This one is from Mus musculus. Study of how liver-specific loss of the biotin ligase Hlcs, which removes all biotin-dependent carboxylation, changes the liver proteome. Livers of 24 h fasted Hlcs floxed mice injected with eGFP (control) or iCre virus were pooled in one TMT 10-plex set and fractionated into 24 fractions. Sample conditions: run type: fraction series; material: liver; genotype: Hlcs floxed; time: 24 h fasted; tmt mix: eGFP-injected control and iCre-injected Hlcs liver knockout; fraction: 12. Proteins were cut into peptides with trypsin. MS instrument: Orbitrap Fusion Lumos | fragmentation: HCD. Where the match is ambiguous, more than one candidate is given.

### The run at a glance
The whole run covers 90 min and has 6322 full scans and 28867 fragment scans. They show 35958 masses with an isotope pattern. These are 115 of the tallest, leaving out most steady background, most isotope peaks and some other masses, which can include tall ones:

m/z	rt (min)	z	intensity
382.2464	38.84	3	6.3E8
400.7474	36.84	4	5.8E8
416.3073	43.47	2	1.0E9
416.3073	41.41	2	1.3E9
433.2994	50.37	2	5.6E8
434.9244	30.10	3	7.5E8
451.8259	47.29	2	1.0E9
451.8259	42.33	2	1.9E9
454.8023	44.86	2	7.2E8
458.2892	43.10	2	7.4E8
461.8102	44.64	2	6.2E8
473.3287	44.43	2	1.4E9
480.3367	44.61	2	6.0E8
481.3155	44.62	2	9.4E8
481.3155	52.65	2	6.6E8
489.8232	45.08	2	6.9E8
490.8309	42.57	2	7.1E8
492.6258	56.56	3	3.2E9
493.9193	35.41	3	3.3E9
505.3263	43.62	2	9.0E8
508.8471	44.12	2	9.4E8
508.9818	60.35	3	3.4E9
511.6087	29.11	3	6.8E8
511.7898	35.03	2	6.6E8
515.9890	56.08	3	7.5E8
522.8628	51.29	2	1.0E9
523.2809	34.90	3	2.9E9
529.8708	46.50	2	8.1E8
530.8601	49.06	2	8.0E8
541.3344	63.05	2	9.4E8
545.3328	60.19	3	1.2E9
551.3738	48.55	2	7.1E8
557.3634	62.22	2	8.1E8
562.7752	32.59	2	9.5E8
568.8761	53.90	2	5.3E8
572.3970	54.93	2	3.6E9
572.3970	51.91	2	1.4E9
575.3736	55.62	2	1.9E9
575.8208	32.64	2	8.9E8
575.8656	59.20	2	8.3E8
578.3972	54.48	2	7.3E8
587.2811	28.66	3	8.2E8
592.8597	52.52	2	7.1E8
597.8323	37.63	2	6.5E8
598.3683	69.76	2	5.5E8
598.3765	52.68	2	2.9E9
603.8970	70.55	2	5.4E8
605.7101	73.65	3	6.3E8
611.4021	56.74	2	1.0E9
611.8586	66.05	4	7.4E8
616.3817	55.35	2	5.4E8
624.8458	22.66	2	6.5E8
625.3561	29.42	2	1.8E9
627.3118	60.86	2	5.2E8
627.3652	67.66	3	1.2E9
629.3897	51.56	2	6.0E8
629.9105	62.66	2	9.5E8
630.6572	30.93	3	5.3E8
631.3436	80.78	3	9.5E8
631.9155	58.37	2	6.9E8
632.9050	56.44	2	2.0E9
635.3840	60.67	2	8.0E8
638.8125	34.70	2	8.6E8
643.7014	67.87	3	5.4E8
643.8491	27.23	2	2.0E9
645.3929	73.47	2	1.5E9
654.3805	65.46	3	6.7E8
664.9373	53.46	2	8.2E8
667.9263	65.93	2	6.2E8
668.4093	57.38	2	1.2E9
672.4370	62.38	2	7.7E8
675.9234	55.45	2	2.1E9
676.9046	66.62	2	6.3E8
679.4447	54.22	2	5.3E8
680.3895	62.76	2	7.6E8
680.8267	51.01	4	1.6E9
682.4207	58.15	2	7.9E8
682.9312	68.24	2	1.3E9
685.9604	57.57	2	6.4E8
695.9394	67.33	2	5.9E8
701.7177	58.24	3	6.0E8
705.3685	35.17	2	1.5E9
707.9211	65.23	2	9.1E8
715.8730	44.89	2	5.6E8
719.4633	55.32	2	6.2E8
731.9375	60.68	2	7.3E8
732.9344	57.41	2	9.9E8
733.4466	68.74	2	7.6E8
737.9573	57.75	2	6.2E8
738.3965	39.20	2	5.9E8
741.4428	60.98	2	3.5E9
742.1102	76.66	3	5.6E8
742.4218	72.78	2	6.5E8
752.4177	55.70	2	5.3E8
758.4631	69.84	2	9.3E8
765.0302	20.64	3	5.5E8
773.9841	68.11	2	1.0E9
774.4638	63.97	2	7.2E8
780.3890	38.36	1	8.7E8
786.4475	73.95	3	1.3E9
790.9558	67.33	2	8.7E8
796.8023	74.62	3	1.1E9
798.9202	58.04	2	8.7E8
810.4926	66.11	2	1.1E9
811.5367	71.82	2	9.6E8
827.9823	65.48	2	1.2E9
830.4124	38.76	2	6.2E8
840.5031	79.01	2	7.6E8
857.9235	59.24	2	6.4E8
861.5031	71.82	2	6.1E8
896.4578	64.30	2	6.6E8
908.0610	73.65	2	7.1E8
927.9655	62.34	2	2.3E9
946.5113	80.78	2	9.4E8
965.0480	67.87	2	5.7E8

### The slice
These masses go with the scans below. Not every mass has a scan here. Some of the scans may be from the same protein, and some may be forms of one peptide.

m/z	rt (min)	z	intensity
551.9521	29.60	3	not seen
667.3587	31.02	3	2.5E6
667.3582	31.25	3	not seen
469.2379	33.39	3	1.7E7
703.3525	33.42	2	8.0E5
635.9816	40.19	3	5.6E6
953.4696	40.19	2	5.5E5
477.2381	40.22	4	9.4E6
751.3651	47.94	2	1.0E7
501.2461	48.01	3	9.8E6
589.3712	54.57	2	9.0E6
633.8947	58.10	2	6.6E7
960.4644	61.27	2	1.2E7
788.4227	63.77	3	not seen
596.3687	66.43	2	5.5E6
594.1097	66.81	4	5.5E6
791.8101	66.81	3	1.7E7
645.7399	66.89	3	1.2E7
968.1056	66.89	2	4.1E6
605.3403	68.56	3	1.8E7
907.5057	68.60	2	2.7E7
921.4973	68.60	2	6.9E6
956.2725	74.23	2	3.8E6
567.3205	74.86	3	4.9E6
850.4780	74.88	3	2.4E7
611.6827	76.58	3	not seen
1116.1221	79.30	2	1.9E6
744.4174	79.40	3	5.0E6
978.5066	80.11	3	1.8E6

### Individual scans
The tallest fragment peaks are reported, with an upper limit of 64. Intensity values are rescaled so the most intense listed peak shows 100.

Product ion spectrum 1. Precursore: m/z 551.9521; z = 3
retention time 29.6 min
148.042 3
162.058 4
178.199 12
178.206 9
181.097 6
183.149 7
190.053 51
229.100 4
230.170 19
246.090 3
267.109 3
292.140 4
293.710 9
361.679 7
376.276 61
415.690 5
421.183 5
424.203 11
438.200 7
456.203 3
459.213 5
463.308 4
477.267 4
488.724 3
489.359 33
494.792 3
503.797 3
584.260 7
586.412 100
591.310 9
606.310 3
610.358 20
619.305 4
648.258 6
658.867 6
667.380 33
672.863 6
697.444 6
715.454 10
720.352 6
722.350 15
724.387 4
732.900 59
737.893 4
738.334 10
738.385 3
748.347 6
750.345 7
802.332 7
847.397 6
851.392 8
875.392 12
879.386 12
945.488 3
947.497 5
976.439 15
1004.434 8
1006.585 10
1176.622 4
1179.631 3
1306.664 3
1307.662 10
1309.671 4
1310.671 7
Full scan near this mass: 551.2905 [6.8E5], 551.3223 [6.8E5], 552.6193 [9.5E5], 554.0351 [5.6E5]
Identified fragments:
376.28  y1 +K(+229.16)
489.36  y2 +L
586.41  y3 +P
293.71  y3^2+
715.45  y4 +E
1006.59  y7 +PGH
503.80  y7^2+
610.36  y9^2+ +GR
667.38  y10^2+ +N
732.90  y11^2+ +M
190.05  b1 +(+42.01)-M(+15.99)
648.26  b5
802.33  b7 +PG
697.44  y4-H2O
494.79  y7-H2O^2+
658.87  y10-NH3^2+
724.39  y11-NH3^2+
584.26  b5-CH4SO
738.33  b7-CH4SO
875.39  b8-CH4SO
1004.43  b9-CH4SO
162.06  a1
246.09  MN internal
267.11  HE internal
292.14  PGH internal
421.18  PGHE internal
459.21  MNGR internal
230.17  intact tag
Leading candidate: (+42.01)-M(+15.99)MNGRPGHEPLK(+229.16)
Confidence: 99%
From: NADH dehydrogenase [ubiquinone] 1 subunit C2 (Ndufc2, Q9CQ54)

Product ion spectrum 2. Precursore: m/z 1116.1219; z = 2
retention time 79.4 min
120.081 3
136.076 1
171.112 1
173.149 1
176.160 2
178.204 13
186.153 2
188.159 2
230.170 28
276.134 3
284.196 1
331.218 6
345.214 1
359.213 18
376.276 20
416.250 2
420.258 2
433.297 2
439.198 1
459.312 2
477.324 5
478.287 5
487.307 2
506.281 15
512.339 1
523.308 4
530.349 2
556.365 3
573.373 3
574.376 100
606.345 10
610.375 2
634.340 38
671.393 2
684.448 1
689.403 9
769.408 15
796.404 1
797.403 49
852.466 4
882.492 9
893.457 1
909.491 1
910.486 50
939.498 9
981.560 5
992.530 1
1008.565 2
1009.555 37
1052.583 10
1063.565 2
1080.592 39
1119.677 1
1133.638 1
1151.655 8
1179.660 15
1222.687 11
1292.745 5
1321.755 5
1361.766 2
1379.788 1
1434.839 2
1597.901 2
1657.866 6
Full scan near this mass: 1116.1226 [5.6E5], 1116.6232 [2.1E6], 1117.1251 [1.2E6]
Identified fragments:
376.28  y1 +K(+229.16)
477.32  y2 +T
574.38  y3 +P
689.40  y4 +D
852.47  y5 +Y
939.50  y6 +S
1052.58  y7 +L
1151.66  y8 +V
1222.69  y9 +A
1321.76  y10 +V
1434.84  y11 +L
1597.90  y12 +Y
359.21  b1 +(+229.16)-E
506.28  b2 +F
634.34  b3 +Q
797.40  b4 +Y
910.49  b5 +L
1009.56  b6 +V
1080.59  b7 +A
1179.66  b8 +V
1292.75  b9 +L
1379.79  b10 +S
1657.87  b12 +YD
459.31  y2-H2O
556.37  y3-H2O
671.39  y4-H2O
1133.64  y8-H2O
893.46  b5-NH3
992.53  b6-NH3
1063.57  b7-NH3
1361.77  b10-H2O
331.22  a1
478.29  a2
606.35  a3
769.41  a4
882.49  a5
981.56  a6
171.11  VA internal
276.13  FQ internal
284.20  LVA internal
439.20  FQY internal
120.08  imm(F)
136.08  imm(Y)
230.17  intact tag
Leading candidate: (+229.16)-EFQYLVAVLSYDPTK(+229.16)
Confidence: 99%
From: Thiopurine S-methyltransferase (Tpmt, O55060)

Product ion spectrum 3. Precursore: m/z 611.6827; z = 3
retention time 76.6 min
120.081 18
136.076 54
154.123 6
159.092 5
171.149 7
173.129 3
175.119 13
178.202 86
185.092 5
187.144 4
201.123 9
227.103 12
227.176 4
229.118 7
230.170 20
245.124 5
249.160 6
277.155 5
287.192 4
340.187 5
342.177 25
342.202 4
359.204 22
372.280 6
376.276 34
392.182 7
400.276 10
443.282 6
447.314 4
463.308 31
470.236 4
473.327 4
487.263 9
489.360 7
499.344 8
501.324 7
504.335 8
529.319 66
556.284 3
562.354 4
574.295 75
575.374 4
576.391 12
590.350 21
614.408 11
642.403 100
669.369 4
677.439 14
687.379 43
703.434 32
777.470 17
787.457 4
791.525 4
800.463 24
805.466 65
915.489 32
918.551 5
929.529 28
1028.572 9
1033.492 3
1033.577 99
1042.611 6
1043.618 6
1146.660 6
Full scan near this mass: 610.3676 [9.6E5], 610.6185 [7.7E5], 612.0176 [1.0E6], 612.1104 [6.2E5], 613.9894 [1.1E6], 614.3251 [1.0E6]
Identified fragments:
175.12  y1 +R
359.20  y3 +PS
487.26  y4 +Q
574.30  y5 +S
687.38  y6 +L
800.46  y7 +L
915.49  y8 +D
1028.57  y9 +L
287.19  b1 +(+229.16)-G
400.28  b2 +L
529.32  b3 +E
642.40  b4 +L
805.47  b5 +Y
918.55  b6 +L
1033.58  b7 +D
1146.66  b8 +L
245.12  y2-NH3
342.18  y3-NH3
470.24  y4-NH3
556.28  y5-H2O
669.37  y6-H2O
787.46  b5-H2O
372.28  a2
501.32  a3
614.41  a4
777.47  a5
173.13  LS-CO internal
185.09  PS internal
201.12  LS internal
227.18  LL internal
229.12  LD internal
249.16  LY-CO internal
277.16  LY internal
342.20  LDL internal
392.18  YLD internal
136.08  imm(Y)
230.17  intact tag
Leading candidate: (+229.16)-GLELYLDLLSQPSR
Confidence: 99%
From: Glutathione S-transferase theta-2 (Gstt2, Q61133)

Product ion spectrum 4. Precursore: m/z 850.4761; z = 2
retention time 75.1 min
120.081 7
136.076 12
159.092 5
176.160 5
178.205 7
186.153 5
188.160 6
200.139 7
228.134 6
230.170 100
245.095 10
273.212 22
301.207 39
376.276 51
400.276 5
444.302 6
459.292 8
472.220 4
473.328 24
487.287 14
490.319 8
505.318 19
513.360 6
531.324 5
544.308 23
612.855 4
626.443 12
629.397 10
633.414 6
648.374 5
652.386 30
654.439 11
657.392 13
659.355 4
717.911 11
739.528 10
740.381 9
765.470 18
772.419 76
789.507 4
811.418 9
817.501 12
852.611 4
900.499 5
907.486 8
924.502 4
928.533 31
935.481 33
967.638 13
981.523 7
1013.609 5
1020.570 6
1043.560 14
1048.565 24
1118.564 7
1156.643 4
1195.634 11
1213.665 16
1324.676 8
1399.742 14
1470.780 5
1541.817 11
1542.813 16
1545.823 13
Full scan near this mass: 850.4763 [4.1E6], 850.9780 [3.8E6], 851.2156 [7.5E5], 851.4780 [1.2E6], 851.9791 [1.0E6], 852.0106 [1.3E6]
Identified fragments:
376.28  y1 +K(+229.16)
505.32  y2 +E
652.39  y3 +F
765.47  y4 +L
928.53  y5 +Y
1043.56  y6 +D
1156.64  y7 +L
1213.67  y8 +G
1399.74  y9 +W
301.21  b1 +(+229.16)-A
487.29  b2 +W
544.31  b3 +G
657.39  b4 +L
772.42  b5 +D
935.48  b6 +Y
1048.57  b7 +L
1195.63  b8 +F
1324.68  b9 +E
273.21  a1
459.29  a2
629.40  a4
907.49  a6
1020.57  a7
472.22  WGLD internal
120.08  imm(F)
136.08  imm(Y)
159.09  imm(W)
230.17  intact tag
Leading candidate: (+229.16)-AWGLDYLFEK(+229.16)
Confidence: 99%
From: Thiopurine S-methyltransferase (Tpmt, O55060)
Probably co-isolated: (+229.16)-GLILLIDHSQDIQLQSGLK(+229.16) [z=3] - b2 400.28, b3 513.36, b4 626.44, y4 633.41, b5 739.53, b6 852.61, b7 967.64

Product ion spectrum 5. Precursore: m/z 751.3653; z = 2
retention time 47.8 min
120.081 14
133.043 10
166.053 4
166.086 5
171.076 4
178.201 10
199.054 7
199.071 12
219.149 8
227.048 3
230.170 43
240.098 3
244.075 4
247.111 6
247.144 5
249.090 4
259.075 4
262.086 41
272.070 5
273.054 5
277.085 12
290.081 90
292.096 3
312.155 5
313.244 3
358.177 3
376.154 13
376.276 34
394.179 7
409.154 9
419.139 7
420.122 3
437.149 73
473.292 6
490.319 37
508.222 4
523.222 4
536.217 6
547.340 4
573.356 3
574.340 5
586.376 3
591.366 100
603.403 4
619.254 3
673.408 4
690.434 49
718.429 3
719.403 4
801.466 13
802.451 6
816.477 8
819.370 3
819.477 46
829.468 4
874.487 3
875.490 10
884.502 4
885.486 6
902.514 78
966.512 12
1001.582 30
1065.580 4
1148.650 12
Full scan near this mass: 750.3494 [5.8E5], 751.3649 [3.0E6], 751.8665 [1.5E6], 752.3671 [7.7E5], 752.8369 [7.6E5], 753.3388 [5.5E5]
Identified fragments:
376.28  y1 +K(+229.16)
490.32  y2 +N
591.37  y3 +T
690.43  y4 +V
819.48  y5 +E
966.51  y6 +M(+15.99)
1065.58  y7 +V
290.08  b2 +C(+57.02)E
437.15  b3 +F
536.22  b4 +V
473.29  y2-NH3
573.36  y3-H2O
574.34  y3-NH3
673.41  y4-NH3
801.47  y5-H2O
802.45  y5-NH3
902.51  y6-CH4SO
1001.58  y7-CH4SO
1148.65  y8-CH4SO
272.07  b2-H2O
419.14  b3-H2O
619.25  b5-CH4SO
133.04  a1
262.09  a2
409.15  a3
508.22  a4
219.15  FV-CO internal
247.11  VM(+15.99) internal
247.14  FV internal
249.09  M(+15.99)E-CO internal
259.08  M(+15.99)E-H2O internal
277.09  M(+15.99)E internal
376.15  VM(+15.99)E internal
394.18  FVM(+15.99) internal
523.22  EFVM(+15.99) internal
120.08  imm(F)
230.17  intact tag
Leading candidate: C(+57.02)EFVM(+15.99)EVTNK(+229.16)
Confidence: 99%
From: UTP--glucose-1-phosphate uridylyltransferase (Ugp2, Q91ZJ5)

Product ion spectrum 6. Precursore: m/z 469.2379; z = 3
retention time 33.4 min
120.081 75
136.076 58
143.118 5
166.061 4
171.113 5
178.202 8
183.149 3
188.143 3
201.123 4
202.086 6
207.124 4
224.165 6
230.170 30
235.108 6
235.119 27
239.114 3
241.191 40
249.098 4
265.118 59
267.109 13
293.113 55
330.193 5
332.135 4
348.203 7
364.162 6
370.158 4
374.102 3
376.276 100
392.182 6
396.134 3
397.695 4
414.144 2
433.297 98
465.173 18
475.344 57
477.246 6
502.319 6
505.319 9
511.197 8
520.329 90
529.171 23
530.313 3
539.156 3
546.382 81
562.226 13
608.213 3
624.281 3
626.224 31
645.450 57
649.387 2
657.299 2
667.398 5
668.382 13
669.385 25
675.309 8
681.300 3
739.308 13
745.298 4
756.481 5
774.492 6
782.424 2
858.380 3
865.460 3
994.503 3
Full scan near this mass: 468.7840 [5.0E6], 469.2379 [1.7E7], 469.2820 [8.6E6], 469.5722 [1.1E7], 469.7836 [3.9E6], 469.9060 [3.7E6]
Identified fragments:
376.28  y1 +K(+229.16)
433.30  y2 +G
520.33  y3 +S
667.40  y4 +F
782.42  y5 +D
348.20  b3 +LPH
477.25  b4 +E
624.28  b5 +M(+15.99)
739.31  b6 +D
370.16  b6^2+
502.32  y3-H2O
649.39  y4-H2O
865.46  y6-CH4SO
994.50  y7-CH4SO
330.19  b3-H2O
675.31  b6-CH4SO
183.15  a2
364.16  PHE internal
396.13  HEM(+15.99)-H2O internal
414.14  HEM(+15.99) internal
511.20  PHEM(+15.99) internal
529.17  HEM(+15.99)D internal
626.22  PHEM(+15.99)D internal
120.08  imm(F)
230.17  intact tag
Leading candidate: LPHEM(+15.99)DFSGK(+229.16)
Confidence: 99%
From: Glycine dehydrogenase (decarboxylating), mitochondrial (Gldc, Q91W43)

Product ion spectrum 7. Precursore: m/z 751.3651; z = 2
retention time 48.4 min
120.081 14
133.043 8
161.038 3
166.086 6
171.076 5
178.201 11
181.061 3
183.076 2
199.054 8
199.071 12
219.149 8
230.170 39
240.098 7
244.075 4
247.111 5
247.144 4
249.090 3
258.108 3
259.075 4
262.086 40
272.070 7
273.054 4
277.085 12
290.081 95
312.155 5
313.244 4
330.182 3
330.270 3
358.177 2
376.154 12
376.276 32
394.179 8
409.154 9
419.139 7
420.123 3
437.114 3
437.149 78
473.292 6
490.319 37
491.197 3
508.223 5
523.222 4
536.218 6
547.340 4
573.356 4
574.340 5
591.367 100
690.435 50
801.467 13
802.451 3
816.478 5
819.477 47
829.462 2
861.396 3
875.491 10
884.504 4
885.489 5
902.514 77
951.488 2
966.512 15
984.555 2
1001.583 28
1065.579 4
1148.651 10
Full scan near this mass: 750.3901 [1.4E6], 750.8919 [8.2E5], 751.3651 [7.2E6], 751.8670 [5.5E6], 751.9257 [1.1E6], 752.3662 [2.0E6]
Same precursor as scan 5. The peaks in common include scan 5's b4, y1, y2, y3, y4, y5, y6 and y7.
Identified fragments:
376.28  y1 +K(+229.16)
490.32  y2 +N
591.37  y3 +T
690.44  y4 +V
819.48  y5 +E
966.51  y6 +M(+15.99)
1065.58  y7 +V
290.08  b2 +C(+57.02)E
437.15  b3 +F
536.22  b4 +V
473.29  y2-NH3
573.36  y3-H2O
574.34  y3-NH3
801.47  y5-H2O
802.45  y5-NH3
902.51  y6-CH4SO
1001.58  y7-CH4SO
1148.65  y8-CH4SO
272.07  b2-H2O
419.14  b3-H2O
133.04  a1
262.09  a2
409.15  a3
508.22  a4
219.15  FV-CO internal
247.11  VM(+15.99) internal
247.14  FV internal
249.09  M(+15.99)E-CO internal
259.08  M(+15.99)E-H2O internal
277.09  M(+15.99)E internal
376.15  VM(+15.99)E internal
394.18  FVM(+15.99) internal
523.22  EFVM(+15.99) internal
120.08  imm(F)
230.17  intact tag
Leading candidate: C(+57.02)EFVM(+15.99)EVTNK(+229.16)
Confidence: 99%
From: UTP--glucose-1-phosphate uridylyltransferase (Ugp2, Q91ZJ5)

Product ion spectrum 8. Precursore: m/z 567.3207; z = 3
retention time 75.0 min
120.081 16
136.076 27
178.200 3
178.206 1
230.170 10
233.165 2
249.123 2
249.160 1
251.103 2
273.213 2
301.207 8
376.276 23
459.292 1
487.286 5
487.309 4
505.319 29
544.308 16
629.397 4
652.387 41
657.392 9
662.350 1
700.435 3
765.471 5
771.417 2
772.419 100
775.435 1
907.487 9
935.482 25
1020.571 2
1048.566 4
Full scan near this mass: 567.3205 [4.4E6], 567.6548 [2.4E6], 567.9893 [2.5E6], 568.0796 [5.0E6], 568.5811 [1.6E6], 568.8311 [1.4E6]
The same neutral mass as scan 4, in a different charge state and at about the same time. Shared peaks include that scan's b4, b5, b6, b7, y1, y2, y3 and y4.
Identified fragments:
376.28  y1 +K(+229.16)
505.32  y2 +E
652.39  y3 +F
765.47  y4 +L
301.21  b1 +(+229.16)-A
487.29  b2 +W
544.31  b3 +G
657.39  b4 +L
772.42  b5 +D
935.48  b6 +Y
1048.57  b7 +L
487.31  y2-H2O
273.21  a1
459.29  a2
629.40  a4
907.49  a6
1020.57  a7
120.08  imm(F)
136.08  imm(Y)
230.17  intact tag
Leading candidate: (+229.16)-AWGLDYLFEK(+229.16)
Confidence: 99%
From: Thiopurine S-methyltransferase (Tpmt, O55060)

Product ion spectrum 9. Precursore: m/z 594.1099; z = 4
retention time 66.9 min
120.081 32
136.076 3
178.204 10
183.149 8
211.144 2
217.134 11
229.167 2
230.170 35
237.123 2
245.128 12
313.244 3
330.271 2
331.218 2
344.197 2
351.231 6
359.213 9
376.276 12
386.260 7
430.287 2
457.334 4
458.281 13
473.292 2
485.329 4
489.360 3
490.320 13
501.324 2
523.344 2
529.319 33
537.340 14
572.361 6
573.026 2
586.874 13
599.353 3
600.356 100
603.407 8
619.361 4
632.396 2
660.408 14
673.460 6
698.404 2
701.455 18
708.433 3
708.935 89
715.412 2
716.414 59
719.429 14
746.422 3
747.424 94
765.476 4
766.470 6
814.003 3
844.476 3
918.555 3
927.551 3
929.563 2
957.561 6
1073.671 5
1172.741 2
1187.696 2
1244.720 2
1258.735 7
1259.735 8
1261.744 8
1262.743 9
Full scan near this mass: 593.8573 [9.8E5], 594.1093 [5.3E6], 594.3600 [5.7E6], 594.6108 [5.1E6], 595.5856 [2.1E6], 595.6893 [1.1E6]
Identified fragments:
376.28  y1 +K(+229.16)
490.32  y2 +N
619.36  y3 +E
716.41  y4 +P
1073.67  y5 +K(+229.16)
537.34  y5^2+
1172.74  y6 +V
586.87  y6^2+
660.41  y7^2+ +F
708.94  y8^2+ +P
765.48  y9^2+ +L
814.00  y10^2+ +P
359.21  b1 +(+229.16)-E
458.28  b2 +V
529.32  b3 +A
600.36  b4 +A
747.42  b5 +F
844.48  b6 +P
957.56  b7 +L
473.29  y2-NH3
698.40  y4-H2O
331.22  a1
430.29  a2
501.32  a3
572.36  a4
719.43  a5
929.56  a7
183.15  PL-CO internal
211.14  PL internal
217.13  FP-CO internal
245.13  FP internal
344.20  PFV internal
457.33  VK(+229.16) internal
701.46  PFVK(+229.16) internal
927.55  PFVK(+229.16)PE internal
120.08  imm(F)
230.17  intact tag
Leading candidate: (+229.16)-EVAAFPLPFVK(+229.16)PENK(+229.16)
Confidence: 99%
From: Glycine dehydrogenase (decarboxylating), mitochondrial (Gldc, Q91W43)

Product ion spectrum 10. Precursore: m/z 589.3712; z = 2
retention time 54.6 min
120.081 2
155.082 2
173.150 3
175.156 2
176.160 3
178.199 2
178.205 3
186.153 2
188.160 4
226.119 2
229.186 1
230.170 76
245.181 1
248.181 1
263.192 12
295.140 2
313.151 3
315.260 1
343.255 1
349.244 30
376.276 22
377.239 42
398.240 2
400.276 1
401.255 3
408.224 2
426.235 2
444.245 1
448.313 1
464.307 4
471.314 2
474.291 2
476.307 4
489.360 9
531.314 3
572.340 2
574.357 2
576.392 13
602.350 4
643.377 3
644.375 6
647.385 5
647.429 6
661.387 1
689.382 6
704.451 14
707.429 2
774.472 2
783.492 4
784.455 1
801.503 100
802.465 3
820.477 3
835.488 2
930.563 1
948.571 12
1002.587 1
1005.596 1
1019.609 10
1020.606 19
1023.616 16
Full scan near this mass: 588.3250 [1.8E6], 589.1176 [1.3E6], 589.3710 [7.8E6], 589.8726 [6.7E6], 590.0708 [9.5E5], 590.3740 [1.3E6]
Identified fragments:
376.28  y1 +K(+229.16)
489.36  y2 +L
576.39  y3 +S
647.43  y4 +A
704.45  y5 +G
801.50  y6 +P
401.26  y6^2+
377.24  b1 +(+229.16)-F
474.29  b2 +P
531.31  b3 +G
602.35  b4 +A
689.38  b5 +S
802.47  b6 +L
783.49  y6-H2O
784.46  b6-H2O
349.24  a1
574.36  a4
661.39  a5
774.47  a6
155.08  PG internal
226.12  PGA internal
313.15  PGAS internal
426.24  PGASL internal
120.08  imm(F)
230.17  intact tag
Leading candidate: (+229.16)-FPGASLK(+229.16)
Confidence: 99%
From: Isoleucine--tRNA ligase, cytoplasmic (Iars1, Q8BU30)

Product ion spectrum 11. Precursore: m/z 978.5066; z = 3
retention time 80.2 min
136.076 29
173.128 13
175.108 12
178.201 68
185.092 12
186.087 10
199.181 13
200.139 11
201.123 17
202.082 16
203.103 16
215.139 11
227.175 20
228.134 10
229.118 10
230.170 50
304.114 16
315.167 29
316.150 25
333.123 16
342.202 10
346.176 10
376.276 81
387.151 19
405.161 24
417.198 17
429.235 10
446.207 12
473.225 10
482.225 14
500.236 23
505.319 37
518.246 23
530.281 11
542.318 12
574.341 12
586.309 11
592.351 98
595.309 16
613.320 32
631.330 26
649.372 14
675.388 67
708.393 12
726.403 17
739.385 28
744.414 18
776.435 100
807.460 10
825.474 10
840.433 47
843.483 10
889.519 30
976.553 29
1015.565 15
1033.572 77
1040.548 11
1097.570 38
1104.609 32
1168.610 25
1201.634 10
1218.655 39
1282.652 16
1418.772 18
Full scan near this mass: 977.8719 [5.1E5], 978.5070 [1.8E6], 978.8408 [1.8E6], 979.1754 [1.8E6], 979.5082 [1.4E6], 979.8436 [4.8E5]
Identified fragments:
376.28  y1 +K(+229.16)
505.32  y2 +E
592.35  y3 +S
739.39  y4 +M(+15.99)
840.43  y5 +T
1040.55  y7 +SL
1097.57  y8 +G
1168.61  y9 +A
1282.65  y10 +N
203.10  b2 +TT
405.16  b4 +SD
518.25  b5 +L
631.33  b6 +L
744.41  b7 +L
843.48  b8 +V
574.34  y3-H2O
675.39  y4-CH4SO
776.44  y5-CH4SO
889.52  y6-CH4SO
976.55  y7-CH4SO
1033.57  y8-CH4SO
1104.61  y9-CH4SO
1218.66  y10-CH4SO
1418.77  y12-CH4SO
185.09  b2-H2O
387.15  b4-H2O
500.24  b5-H2O
613.32  b6-H2O
726.40  b7-H2O
825.47  b8-H2O
175.11  a2
173.13  SL-CO internal
186.09  NA internal
199.18  LL-CO internal
200.14  NL-CO internal
201.12  SL internal
202.08  SN internal
215.14  LT internal
227.18  LL internal
228.13  NL internal
229.12  DL internal
304.11  TSD internal
315.17  SNL internal
316.15  SDL internal
333.12  MSN internal
342.20  DLL internal
417.20  TSDL internal
429.24  SDLL internal
446.21  MSNL internal
136.08  imm(Y)
230.17  intact tag
Leading candidate: TTSDLLLVMSNLYSLNAGSLTM(+15.99)SEK(+229.16)
Confidence: 99%
From: UTP--glucose-1-phosphate uridylyltransferase (Ugp2, Q91ZJ5)

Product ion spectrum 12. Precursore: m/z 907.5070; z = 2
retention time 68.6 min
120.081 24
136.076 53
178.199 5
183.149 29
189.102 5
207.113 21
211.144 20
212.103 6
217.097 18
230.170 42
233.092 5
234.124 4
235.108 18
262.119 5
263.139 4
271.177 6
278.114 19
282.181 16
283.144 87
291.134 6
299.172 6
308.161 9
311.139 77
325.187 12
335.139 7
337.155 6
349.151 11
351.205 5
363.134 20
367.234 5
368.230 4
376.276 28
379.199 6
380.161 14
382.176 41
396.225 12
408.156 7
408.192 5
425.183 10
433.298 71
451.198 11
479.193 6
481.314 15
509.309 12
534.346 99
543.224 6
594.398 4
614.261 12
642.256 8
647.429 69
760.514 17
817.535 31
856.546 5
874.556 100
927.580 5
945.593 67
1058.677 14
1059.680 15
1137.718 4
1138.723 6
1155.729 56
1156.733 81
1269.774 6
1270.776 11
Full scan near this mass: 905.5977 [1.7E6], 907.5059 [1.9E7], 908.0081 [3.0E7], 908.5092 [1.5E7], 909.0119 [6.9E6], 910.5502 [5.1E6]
Identified fragments:
376.28  y1 +K(+229.16)
433.30  y2 +G
534.35  y3 +T
647.43  y4 +L
760.51  y5 +L
817.54  y6 +G
874.56  y7 +G
945.59  y8 +A
1058.68  y9 +L
1155.73  y10 +P
1269.77  y11 +N
311.14  b2 +FY
382.18  b3 +A
856.55  y7-H2O
927.58  y8-H2O
1137.72  y10-H2O
642.26  b5-NH3
283.14  a2
183.15  PL-CO internal
207.11  YA-CO internal
211.14  PL internal
212.10  NP internal
235.11  YA internal
278.11  YN internal
282.18  PLA internal
299.17  LAGG internal
325.19  NPL internal
349.15  AYN internal
396.23  NPLA internal
509.31  PLAGGL internal
120.08  imm(F)
136.08  imm(Y)
230.17  intact tag
1059.68  y9 iso1
1138.72  y10-H2O iso1
Leading candidate: FYAYNPLAGGLLTGK(+229.16)
Confidence: 99%
From: Aflatoxin B1 aldehyde reductase member 2 (Akr7a2, Q8CG76)

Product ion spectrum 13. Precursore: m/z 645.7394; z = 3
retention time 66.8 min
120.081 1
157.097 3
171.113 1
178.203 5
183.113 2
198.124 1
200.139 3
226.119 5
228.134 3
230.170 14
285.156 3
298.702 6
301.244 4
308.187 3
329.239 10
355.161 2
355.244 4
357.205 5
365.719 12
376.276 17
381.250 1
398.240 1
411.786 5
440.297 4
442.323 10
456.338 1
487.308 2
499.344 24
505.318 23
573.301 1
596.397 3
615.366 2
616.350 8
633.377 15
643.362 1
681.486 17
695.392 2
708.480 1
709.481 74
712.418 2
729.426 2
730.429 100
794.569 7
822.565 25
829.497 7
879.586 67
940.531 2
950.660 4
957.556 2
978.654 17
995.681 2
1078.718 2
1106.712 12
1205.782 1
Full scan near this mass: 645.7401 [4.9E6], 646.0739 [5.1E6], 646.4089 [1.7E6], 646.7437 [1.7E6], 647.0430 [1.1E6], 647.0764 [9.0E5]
Identified fragments:
376.28  y1 +K(+229.16)
505.32  y2 +E
633.38  y3 +Q
730.43  y4 +P
365.72  y4^2+
829.50  y5 +V
957.56  y6 +Q
329.24  b1 +(+229.16)-V
442.32  b2 +L
499.34  b3 +G
596.40  b4 +P
709.48  b5 +L
822.57  b6 +I
879.59  b7 +G
978.65  b8 +V
1106.71  b9 +Q
1205.78  b10 +V
487.31  y2-H2O
615.37  y3-H2O
616.35  y3-NH3
308.19  y3-H2O^2+
712.42  y4-H2O
357.21  y4-NH3^2+
940.53  y6-NH3
301.24  a1
681.49  a5
794.57  a6
950.66  a8
1078.72  a9
157.10  GV internal
171.11  LG internal
198.12  PQ-CO internal
200.14  VQ-CO internal
226.12  PQ internal
228.13  VQ internal
285.16  GVQ internal
355.16  PQE internal
381.25  LGPL internal
398.24  IGVQ internal
230.17  intact tag
Leading candidate: (+229.16)-VLGPLIGVQVPQEK(+229.16)
Confidence: 99%
From: Glutathione S-transferase theta-2 (Gstt2, Q61133)

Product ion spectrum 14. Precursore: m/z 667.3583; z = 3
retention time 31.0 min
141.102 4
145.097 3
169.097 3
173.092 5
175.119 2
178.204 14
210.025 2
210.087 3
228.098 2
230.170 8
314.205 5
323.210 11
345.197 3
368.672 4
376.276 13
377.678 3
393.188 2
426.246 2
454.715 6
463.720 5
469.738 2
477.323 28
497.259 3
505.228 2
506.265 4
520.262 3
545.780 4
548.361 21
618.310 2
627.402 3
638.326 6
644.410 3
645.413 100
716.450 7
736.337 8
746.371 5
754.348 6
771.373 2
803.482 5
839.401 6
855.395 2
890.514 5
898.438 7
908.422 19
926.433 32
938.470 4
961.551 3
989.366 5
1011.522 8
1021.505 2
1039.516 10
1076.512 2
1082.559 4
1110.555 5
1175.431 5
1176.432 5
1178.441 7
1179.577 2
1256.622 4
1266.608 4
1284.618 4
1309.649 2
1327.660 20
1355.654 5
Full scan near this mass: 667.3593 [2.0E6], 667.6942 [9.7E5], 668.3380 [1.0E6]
Identified fragments:
376.28  y1 +K(+229.16)
477.32  y2 +T
548.36  y3 +A
645.41  y4 +P
323.21  y4^2+
716.45  y5 +A
803.48  y6 +S
890.51  y7 +S
961.55  y8 +A
173.09  b2 +AT
426.25  b4 +PR
638.33  b6 +PD
839.40  b8 +SN
926.43  b9 +S
463.72  b9^2+
1039.52  b10 +L
520.26  b10^2+
1110.56  b11 +A
1284.62  b13 +SS
1355.65  b14 +A
627.40  y4-H2O
314.21  y4-H2O^2+
908.42  b9-H2O
454.72  b9-H2O^2+
1021.51  b10-H2O
1179.58  b12-H2O
1266.61  b13-H2O
145.10  a2
898.44  a9
1011.52  a10
1082.56  a11
1256.62  a13
1327.66  a14
141.10  AP-CO internal
169.10  AP internal
230.17  intact tag
Leading candidate: ATPRPDSNSLASSAPATK(+229.16)
Confidence: 99%
From: Treacle protein (Tcof1, O08784)

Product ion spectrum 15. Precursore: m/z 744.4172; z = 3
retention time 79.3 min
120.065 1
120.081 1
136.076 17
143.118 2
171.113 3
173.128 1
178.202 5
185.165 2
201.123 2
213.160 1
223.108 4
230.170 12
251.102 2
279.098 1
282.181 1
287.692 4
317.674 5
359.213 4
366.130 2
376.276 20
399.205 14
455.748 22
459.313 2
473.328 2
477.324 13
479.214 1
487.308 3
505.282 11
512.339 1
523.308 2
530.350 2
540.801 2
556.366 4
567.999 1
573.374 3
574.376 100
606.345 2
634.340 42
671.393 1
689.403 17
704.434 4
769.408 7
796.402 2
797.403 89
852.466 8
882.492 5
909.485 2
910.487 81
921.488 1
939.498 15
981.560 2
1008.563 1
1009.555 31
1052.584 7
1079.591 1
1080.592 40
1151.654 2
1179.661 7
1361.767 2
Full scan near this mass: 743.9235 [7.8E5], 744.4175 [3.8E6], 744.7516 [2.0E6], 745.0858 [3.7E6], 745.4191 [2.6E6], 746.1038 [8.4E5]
The same neutral mass as scan 2, at another charge and at about the same time. Shared peaks include that scan's y1, y2, y3, y4, y5, y6, y7 and y8.
Identified fragments:
376.28  y1 +K(+229.16)
477.32  y2 +T
574.38  y3 +P
287.69  y3^2+
689.40  y4 +D
852.47  y5 +Y
939.50  y6 +S
1052.58  y7 +L
1151.65  y8 +V
359.21  b1 +(+229.16)-E
634.34  b3 +FQ
797.40  b4 +Y
910.49  b5 +L
1009.56  b6 +V
1080.59  b7 +A
1179.66  b8 +V
459.31  y2-H2O
556.37  y3-H2O
671.39  y4-H2O
921.49  y6-H2O
1361.77  b10-H2O
606.35  a3
769.41  a4
882.49  a5
981.56  a6
143.12  VA-CO internal
171.11  VA internal
173.13  LS-CO internal
185.17  LV-CO internal
201.12  LS internal
213.16  LV internal
223.11  SY-CO internal
251.10  SY internal
279.10  YD internal
366.13  SYD internal
479.21  LSYD internal
120.08  imm(F)
136.08  imm(Y)
230.17  intact tag
Leading candidate: (+229.16)-EFQYLVAVLSYDPTK(+229.16)
Confidence: 99%
From: Thiopurine S-methyltransferase (Tpmt, O55060)

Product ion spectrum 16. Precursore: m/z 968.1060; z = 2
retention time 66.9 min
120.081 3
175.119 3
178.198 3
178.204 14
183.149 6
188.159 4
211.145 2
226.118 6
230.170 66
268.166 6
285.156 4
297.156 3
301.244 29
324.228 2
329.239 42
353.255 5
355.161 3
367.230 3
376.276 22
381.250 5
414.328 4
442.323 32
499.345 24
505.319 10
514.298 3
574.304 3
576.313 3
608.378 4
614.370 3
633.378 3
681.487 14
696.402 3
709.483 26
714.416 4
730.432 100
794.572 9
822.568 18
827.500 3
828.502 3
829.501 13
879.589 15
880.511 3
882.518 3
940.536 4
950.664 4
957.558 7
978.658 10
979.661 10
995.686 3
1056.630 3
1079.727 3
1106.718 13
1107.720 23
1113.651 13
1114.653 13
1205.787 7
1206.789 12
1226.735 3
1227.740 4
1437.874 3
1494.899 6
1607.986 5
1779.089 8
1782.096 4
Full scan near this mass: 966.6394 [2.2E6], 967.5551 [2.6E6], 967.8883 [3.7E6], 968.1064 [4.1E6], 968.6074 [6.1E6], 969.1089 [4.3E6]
The same neutral mass as scan 13, in a different charge state and at about the same time. The peaks in common include that scan's b9, b10, y1, y2, y3, y4, y5 and y6.
Identified fragments:
376.28  y1 +K(+229.16)
505.32  y2 +E
633.38  y3 +Q
730.43  y4 +P
829.50  y5 +V
957.56  y6 +Q
1056.63  y7 +V
1113.65  y8 +G
1226.74  y9 +I
329.24  b1 +(+229.16)-V
442.32  b2 +L
499.35  b3 +G
709.48  b5 +PL
822.57  b6 +I
879.59  b7 +G
978.66  b8 +V
1106.72  b9 +Q
1205.79  b10 +V
940.54  y6-NH3
301.24  a1
414.33  a2
681.49  a5
794.57  a6
950.66  a8
183.15  PL-CO internal
211.15  PL internal
226.12  PQ internal
268.17  LGP internal
285.16  GVQ internal
324.23  PLI internal
355.16  PQE internal
381.25  LGPL internal
608.38  PLIGVQ internal
230.17  intact tag
979.66  b8 iso1
1114.65  y8 iso1
1227.74  y9 iso1
Leading candidate: (+229.16)-VLGPLIGVQVPQEK(+229.16)
Confidence: 99%
From: Glutathione S-transferase theta-2 (Gstt2, Q61133)

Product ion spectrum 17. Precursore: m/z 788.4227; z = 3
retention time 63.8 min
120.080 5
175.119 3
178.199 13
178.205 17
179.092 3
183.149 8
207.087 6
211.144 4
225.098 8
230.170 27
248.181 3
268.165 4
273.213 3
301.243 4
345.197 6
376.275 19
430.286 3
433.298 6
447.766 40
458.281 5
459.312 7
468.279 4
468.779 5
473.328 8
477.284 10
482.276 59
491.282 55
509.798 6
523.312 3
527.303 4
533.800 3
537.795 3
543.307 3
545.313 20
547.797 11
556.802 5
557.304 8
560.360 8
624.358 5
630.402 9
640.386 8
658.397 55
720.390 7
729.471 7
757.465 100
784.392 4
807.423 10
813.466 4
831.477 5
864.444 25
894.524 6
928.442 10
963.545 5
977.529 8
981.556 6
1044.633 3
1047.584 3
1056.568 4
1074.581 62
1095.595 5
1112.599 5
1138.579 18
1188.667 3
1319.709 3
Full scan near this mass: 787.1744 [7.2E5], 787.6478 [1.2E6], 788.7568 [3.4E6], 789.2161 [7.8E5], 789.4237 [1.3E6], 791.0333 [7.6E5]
Identified fragments:
376.28  y1 +K(+229.16)
523.31  y2 +M(+15.99)
624.36  y3 +T
784.39  y4 +C(+57.02)
928.44  y6 +GS
1138.58  y8 +PL
345.20  b1 +(+229.16)-D
458.28  b2 +I
545.31  b3 +S
658.40  b4 +L
757.47  b5 +V
894.52  b6 +H
447.77  b6^2+
981.56  b7 +S
491.28  b7^2+
1112.60  b8 +M
556.80  b8^2+
459.31  y2-CH4SO
560.36  y3-CH4SO
720.39  y4-CH4SO
807.42  y5-CH4SO
864.44  y6-CH4SO
977.53  y7-CH4SO
1074.58  y8-CH4SO
527.30  b3-H2O
640.39  b4-H2O
963.55  b7-H2O
482.28  b7-H2O^2+
547.80  b8-H2O^2+
430.29  a2
630.40  a4
729.47  a5
183.15  IP-CO internal
207.09  HS-H2O internal
211.14  IP internal
225.10  HS internal
268.17  PLG internal
230.17  intact tag
Leading candidate: (+229.16)-DISLVHSMIPLGSC(+57.02)TM(+15.99)K(+229.16)
Confidence: 99%
From: Glycine dehydrogenase (decarboxylating), mitochondrial (Gldc, Q91W43)

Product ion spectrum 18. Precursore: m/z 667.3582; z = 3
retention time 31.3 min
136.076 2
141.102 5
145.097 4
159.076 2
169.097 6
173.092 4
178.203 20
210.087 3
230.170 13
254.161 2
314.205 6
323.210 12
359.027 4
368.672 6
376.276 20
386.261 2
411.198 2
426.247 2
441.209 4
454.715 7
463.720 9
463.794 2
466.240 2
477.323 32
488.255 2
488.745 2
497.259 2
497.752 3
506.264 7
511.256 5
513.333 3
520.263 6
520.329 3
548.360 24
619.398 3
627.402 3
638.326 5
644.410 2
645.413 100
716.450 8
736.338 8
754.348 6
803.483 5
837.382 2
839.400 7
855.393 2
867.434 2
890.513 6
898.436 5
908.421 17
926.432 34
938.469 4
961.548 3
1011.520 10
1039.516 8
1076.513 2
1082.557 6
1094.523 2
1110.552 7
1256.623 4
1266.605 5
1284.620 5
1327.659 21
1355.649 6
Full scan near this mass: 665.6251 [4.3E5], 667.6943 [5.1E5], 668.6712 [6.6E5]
The same precursor as scan 14 and at about the same time. Shared peaks include that scan's y2, y3, y4, y4^2+, y5, y6, y7 and y8.
Identified fragments:
376.28  y1 +K(+229.16)
477.32  y2 +T
548.36  y3 +A
645.41  y4 +P
323.21  y4^2+
716.45  y5 +A
803.48  y6 +S
890.51  y7 +S
961.55  y8 +A
173.09  b2 +AT
426.25  b4 +PR
638.33  b6 +PD
839.40  b8 +SN
926.43  b9 +S
463.72  b9^2+
1039.52  b10 +L
520.26  b10^2+
1110.55  b11 +A
1284.62  b13 +SS
1355.65  b14 +A
627.40  y4-H2O
314.21  y4-H2O^2+
411.20  b8-H2O^2+
908.42  b9-H2O
454.72  b9-H2O^2+
511.26  b10-H2O^2+
1266.61  b13-H2O
145.10  a2
898.44  a9
1011.52  a10
1082.56  a11
1256.62  a13
1327.66  a14
141.10  AP-CO internal
159.08  AS internal
169.10  AP internal
254.16  PR internal
466.24  PRPD internal
230.17  intact tag
Leading candidate: ATPRPDSNSLASSAPATK(+229.16)
Confidence: 99%
From: Treacle protein (Tcof1, O08784)

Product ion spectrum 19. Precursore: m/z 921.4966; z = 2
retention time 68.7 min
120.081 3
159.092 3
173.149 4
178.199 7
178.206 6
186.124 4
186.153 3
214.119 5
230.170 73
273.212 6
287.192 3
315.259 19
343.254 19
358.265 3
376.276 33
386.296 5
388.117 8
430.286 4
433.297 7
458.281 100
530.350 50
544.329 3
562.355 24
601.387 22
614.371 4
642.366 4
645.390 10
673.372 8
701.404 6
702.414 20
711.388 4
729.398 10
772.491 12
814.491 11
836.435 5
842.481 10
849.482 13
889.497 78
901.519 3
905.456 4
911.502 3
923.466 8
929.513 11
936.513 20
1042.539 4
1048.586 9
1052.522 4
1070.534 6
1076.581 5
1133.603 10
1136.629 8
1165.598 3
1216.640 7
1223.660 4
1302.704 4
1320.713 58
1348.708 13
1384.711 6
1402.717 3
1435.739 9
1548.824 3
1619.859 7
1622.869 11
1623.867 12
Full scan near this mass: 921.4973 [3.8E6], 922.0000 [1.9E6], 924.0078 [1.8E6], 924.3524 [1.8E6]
Identified fragments:
376.28  y1 +K(+229.16)
562.36  y2 +W
1384.71  y10
343.25  b1 +(+229.16)-I
458.28  b2 +D
642.37  b4 +PS
729.40  b5 +S
842.48  b6 +L
929.51  b7 +S
1076.58  b8 +F
1133.60  b9 +G
358.27  y1-H2O
645.39  y3-CH4SO
702.41  y4-CH4SO
849.48  y5-CH4SO
936.51  y6-CH4SO
1136.63  y8-CH4SO
1223.66  y9-CH4SO
1320.71  y10-CH4SO
1435.74  y11-CH4SO
711.39  b5-H2O
911.50  b7-H2O
1216.64  b10-CH4SO
1402.72  b11-CH4SO
315.26  a1
430.29  a2
614.37  a4
701.40  a5
814.49  a6
901.52  a7
1048.59  a8
889.50  p-CH4SO^2+
120.08  imm(F)
159.09  imm(W)
230.17  intact tag
Leading candidate: (+229.16)-IDPSSLSFGM(+15.99)WK(+229.16)
Confidence: 99%
From: Scavenger receptor class B member 1 (Scarb1, Q61009)

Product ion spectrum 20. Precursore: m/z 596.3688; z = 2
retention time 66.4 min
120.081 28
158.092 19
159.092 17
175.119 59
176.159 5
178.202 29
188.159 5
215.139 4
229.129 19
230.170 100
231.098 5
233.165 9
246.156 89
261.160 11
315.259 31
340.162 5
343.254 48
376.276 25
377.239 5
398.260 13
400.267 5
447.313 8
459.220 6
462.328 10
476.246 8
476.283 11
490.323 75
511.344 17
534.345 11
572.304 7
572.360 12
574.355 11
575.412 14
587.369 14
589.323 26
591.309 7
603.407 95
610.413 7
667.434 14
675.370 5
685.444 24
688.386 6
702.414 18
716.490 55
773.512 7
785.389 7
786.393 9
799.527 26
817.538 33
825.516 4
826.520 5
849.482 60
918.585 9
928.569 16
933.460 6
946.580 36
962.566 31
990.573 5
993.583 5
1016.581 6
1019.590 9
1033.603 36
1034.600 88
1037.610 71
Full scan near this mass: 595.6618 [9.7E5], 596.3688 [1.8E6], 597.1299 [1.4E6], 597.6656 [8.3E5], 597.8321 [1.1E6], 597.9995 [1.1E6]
Identified fragments:
175.12  y1 +R
246.16  y2 +A
476.25  y4 +TE
702.41  y6 +IL
849.48  y7 +F
343.25  b1 +(+229.16)-L
490.32  b2 +F
603.41  b3 +I
716.49  b4 +L
817.54  b5 +T
946.58  b6 +E
158.09  y1-NH3
229.13  y2-NH3
459.22  y4-NH3
572.30  y5-NH3
799.53  b5-H2O
928.57  b6-H2O
315.26  a1
462.33  a2
575.41  a3
918.59  a6
215.14  LT internal
231.10  TE internal
233.17  FI-CO internal
261.16  FI internal
120.08  imm(F)
230.17  intact tag
Leading candidate: (+229.16)-LFILTEAR
Confidence: 99%
From: Isoleucine--tRNA ligase, cytoplasmic (Iars1, Q8BU30)

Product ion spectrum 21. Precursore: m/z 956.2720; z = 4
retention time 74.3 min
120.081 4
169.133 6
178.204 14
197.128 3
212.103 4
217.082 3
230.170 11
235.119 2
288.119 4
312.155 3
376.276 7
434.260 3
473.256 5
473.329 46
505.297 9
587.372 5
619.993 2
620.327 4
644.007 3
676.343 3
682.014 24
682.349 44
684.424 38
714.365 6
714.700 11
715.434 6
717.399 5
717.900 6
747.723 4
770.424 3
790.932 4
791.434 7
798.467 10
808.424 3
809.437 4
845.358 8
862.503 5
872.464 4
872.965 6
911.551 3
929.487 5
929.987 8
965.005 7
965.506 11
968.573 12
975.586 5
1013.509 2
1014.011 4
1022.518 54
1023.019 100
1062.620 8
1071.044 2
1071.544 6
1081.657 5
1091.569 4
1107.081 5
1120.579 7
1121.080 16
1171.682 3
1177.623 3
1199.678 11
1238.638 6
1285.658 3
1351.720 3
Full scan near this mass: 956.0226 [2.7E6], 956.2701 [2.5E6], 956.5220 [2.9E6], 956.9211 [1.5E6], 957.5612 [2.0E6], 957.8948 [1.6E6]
Identified fragments:
376.28  y1 +K(+229.16)
473.33  y2 +P
587.37  y3 +N
684.42  y4 +P
798.47  y5 +N
911.55  y6 +L
968.57  y7 +G
1081.66  y8 +L
434.26  b2 +(+229.16)-FG
505.30  b3 +A
715.43  b5 +PL
862.50  b6 +F
975.59  b7 +L
1062.62  b8 +S
1199.68  b9 +H
717.40  b11^2+ +PH
790.93  b12^2+ +F
872.46  b13^2+ +Y
929.49  b14^2+ +N
619.99  b14^3+
965.01  b15^2+ +A
1022.52  b16^2+ +D
682.01  b16^3+
1071.04  b17^2+ +P
714.37  b17^3+
1120.58  b18^2+ +V
1013.51  b16-H2O^2+
1014.01  b16-NH3^2+
1171.68  a9
169.13  PV-CO internal
197.13  PV internal
212.10  NP internal
217.08  SE internal
235.12  HP internal
288.12  SEA internal
312.16  DPV internal
120.08  imm(F)
230.17  intact tag
620.33  b14^3+ iso1
682.35  b16^3+ iso1
714.70  b17^3+ iso1
717.90  b11^2+ iso1
791.43  b12^2+ iso1
872.97  b13^2+ iso1
929.99  b14^2+ iso1
965.51  b15^2+ iso1
1023.02  b16^2+ iso1
1071.54  b17^2+ iso1
1121.08  b18^2+ iso1
Leading candidate: (+229.16)-FGAPLFLSHPHFYNADPVLSEAVLGLNPNPK(+229.16) at M+2
Confidence: 99%
From: Scavenger receptor class B member 1 (Scarb1, Q61009)

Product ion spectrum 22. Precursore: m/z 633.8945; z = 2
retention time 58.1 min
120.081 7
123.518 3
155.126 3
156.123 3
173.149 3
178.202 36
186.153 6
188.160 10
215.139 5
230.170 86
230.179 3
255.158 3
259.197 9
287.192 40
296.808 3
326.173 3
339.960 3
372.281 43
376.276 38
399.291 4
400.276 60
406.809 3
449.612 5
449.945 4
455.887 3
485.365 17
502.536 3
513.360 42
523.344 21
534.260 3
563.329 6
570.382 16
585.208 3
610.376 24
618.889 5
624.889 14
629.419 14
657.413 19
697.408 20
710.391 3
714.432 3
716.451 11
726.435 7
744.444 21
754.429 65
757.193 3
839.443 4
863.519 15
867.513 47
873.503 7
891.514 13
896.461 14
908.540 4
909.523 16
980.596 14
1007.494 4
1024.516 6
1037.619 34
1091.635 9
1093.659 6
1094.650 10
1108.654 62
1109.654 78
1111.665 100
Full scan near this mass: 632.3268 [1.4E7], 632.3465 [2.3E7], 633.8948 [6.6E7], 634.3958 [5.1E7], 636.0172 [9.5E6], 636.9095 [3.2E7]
Identified fragments:
376.28  y1 +K(+229.16)
523.34  y2 +F
610.38  y3 +S
697.41  y4 +S
754.43  y5 +G
867.51  y6 +L
980.60  y7 +L
287.19  b1 +(+229.16)-G
400.28  b2 +L
513.36  b3 +L
570.38  b4 +G
657.41  b5 +S
744.44  b6 +S
891.51  b7 +F
726.44  b6-H2O
873.50  b7-H2O
259.20  a1
372.28  a2
485.37  a3
629.42  a5
716.45  a6
863.52  a7
624.89  p-H2O^2+
120.08  imm(F)
230.17  intact tag
Leading candidate: (+229.16)-GLLGSSFK(+229.16)
Confidence: 99%
From: Glycine dehydrogenase (decarboxylating), mitochondrial (Gldc, Q91W43)

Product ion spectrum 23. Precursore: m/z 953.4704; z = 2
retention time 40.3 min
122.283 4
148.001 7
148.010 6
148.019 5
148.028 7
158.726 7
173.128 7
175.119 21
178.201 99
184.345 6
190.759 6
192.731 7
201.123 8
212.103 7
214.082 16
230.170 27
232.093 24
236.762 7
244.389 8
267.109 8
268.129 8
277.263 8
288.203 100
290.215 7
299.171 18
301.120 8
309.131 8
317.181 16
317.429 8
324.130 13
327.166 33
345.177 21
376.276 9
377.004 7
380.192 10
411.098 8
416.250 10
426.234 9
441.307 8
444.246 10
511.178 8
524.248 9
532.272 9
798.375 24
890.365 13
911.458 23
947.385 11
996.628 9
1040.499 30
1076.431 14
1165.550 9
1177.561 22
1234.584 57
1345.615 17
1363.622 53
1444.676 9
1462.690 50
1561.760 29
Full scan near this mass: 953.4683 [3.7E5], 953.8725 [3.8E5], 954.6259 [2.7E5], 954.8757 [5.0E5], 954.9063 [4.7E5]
Identified fragments:
175.12  y1 +R
288.20  y2 +I
532.27  y4 +ED
798.38  y6 +HE
911.46  y7 +L
1040.50  y8 +E
1177.56  y9 +H
1234.58  y10 +G
1363.62  y11 +E
1462.69  y12 +V
1561.76  y13 +V
232.09  b3 +SGS
345.18  b4 +I
444.25  b5 +V
1345.62  y11-H2O
1444.68  y12-H2O
214.08  b3-H2O
327.17  b4-H2O
426.23  b5-H2O
317.18  a4
416.25  a5
173.13  SI-CO internal
201.12  SI internal
267.11  HE internal
324.13  EGH internal
380.19  HEL internal
511.18  HEED internal
Leading candidate: SGSIVVEGHELHEEDIR
Confidence: 99%
From: Isoleucine--tRNA ligase, cytoplasmic (Iars1, Q8BU30)

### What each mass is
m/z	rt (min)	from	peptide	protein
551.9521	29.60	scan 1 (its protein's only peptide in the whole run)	(+42.01)-M(+15.99)MNGRPGHEPLK(+229.16)	Ndufc2 (rests on one peptide)
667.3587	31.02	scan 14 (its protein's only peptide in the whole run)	ATPRPDSNSLASSAPATK(+229.16)	Tcof1 (rests on one peptide)
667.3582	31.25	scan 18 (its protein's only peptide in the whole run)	ATPRPDSNSLASSAPATK(+229.16)	Tcof1 (rests on one peptide)
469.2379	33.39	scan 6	LPHEM(+15.99)DFSGK(+229.16)	Gldc
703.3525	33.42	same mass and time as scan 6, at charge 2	LPHEM(+15.99)DFSGK(+229.16)	Gldc
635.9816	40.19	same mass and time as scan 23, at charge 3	SGSIVVEGHELHEEDIR	Iars1
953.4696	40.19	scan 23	SGSIVVEGHELHEEDIR	Iars1
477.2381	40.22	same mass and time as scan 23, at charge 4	SGSIVVEGHELHEEDIR	Iars1
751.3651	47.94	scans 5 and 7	C(+57.02)EFVM(+15.99)EVTNK(+229.16)	Ugp2
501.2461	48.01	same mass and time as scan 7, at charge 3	C(+57.02)EFVM(+15.99)EVTNK(+229.16)	Ugp2
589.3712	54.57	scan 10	(+229.16)-FPGASLK(+229.16)	Iars1
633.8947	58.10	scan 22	(+229.16)-GLLGSSFK(+229.16)	Gldc
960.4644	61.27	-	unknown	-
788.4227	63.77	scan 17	(+229.16)-DISLVHSMIPLGSC(+57.02)TM(+15.99)K(+229.16)	Gldc
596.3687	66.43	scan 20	(+229.16)-LFILTEAR	Iars1
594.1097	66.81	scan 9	(+229.16)-EVAAFPLPFVK(+229.16)PENK(+229.16)	Gldc
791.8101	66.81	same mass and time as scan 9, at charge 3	(+229.16)-EVAAFPLPFVK(+229.16)PENK(+229.16)	Gldc
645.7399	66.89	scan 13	(+229.16)-VLGPLIGVQVPQEK(+229.16)	Gstt2
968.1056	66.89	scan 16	(+229.16)-VLGPLIGVQVPQEK(+229.16)	Gstt2
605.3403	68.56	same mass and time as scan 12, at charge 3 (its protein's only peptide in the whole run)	FYAYNPLAGGLLTGK(+229.16)	Akr7a2 (rests on one peptide)
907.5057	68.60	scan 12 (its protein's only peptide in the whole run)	FYAYNPLAGGLLTGK(+229.16)	Akr7a2 (rests on one peptide)
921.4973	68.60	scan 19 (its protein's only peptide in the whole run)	(+229.16)-IDPSSLSFGM(+15.99)WK(+229.16)	Scarb1 (rests on one peptide)
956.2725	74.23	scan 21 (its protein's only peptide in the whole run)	(+229.16)-FGAPLFLSHPHFYNADPVLSEAVLGLNPNPK(+229.16) at M+2	Scarb1 (rests on one peptide)
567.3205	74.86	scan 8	(+229.16)-AWGLDYLFEK(+229.16)	Tpmt
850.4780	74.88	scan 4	(+229.16)-AWGLDYLFEK(+229.16)	Tpmt
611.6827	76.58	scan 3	(+229.16)-GLELYLDLLSQPSR	Gstt2
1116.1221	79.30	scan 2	(+229.16)-EFQYLVAVLSYDPTK(+229.16)	Tpmt
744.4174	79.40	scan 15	(+229.16)-EFQYLVAVLSYDPTK(+229.16)	Tpmt
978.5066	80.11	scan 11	TTSDLLLVMSNLYSLNAGSLTM(+15.99)SEK(+229.16)	Ugp2

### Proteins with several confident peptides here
- Scans 2, 4, 8 and 15: 2 peptides of Thiopurine S-methyltransferase (Tpmt, O55060). These scans cover residues 172-186 and 224-233 of its 240 residues.
- Scans 3, 13 and 16: 2 peptides of Glutathione S-transferase theta-2 (Gstt2, Q61133). These scans cover residues 2-15 and 118-131 of its 244 residues.
- Scans 5, 7 and 11: 2 peptides of UTP--glucose-1-phosphate uridylyltransferase (Ugp2, Q91ZJ5). These scans cover residues 276-285 and 397-421 of its 508 residues.
- Scans 6, 9, 17 and 22: 4 peptides of Glycine dehydrogenase (decarboxylating), mitochondrial (Gldc, Q91W43). These scans cover residues 253-262, 512-519, 550-566 and 972-986 of its 1025 residues.
- Scans 10, 20 and 23: 3 peptides of Isoleucine--tRNA ligase, cytoplasmic (Iars1, Q8BU30). These scans cover residues 255-262, 279-285 and 930-946 of its 1262 residues.
- Scans 19 and 21: 2 peptides of Scavenger receptor class B member 1 (Scarb1, Q61009). These scans cover residues 46-57 and 336-366 of its 509 residues.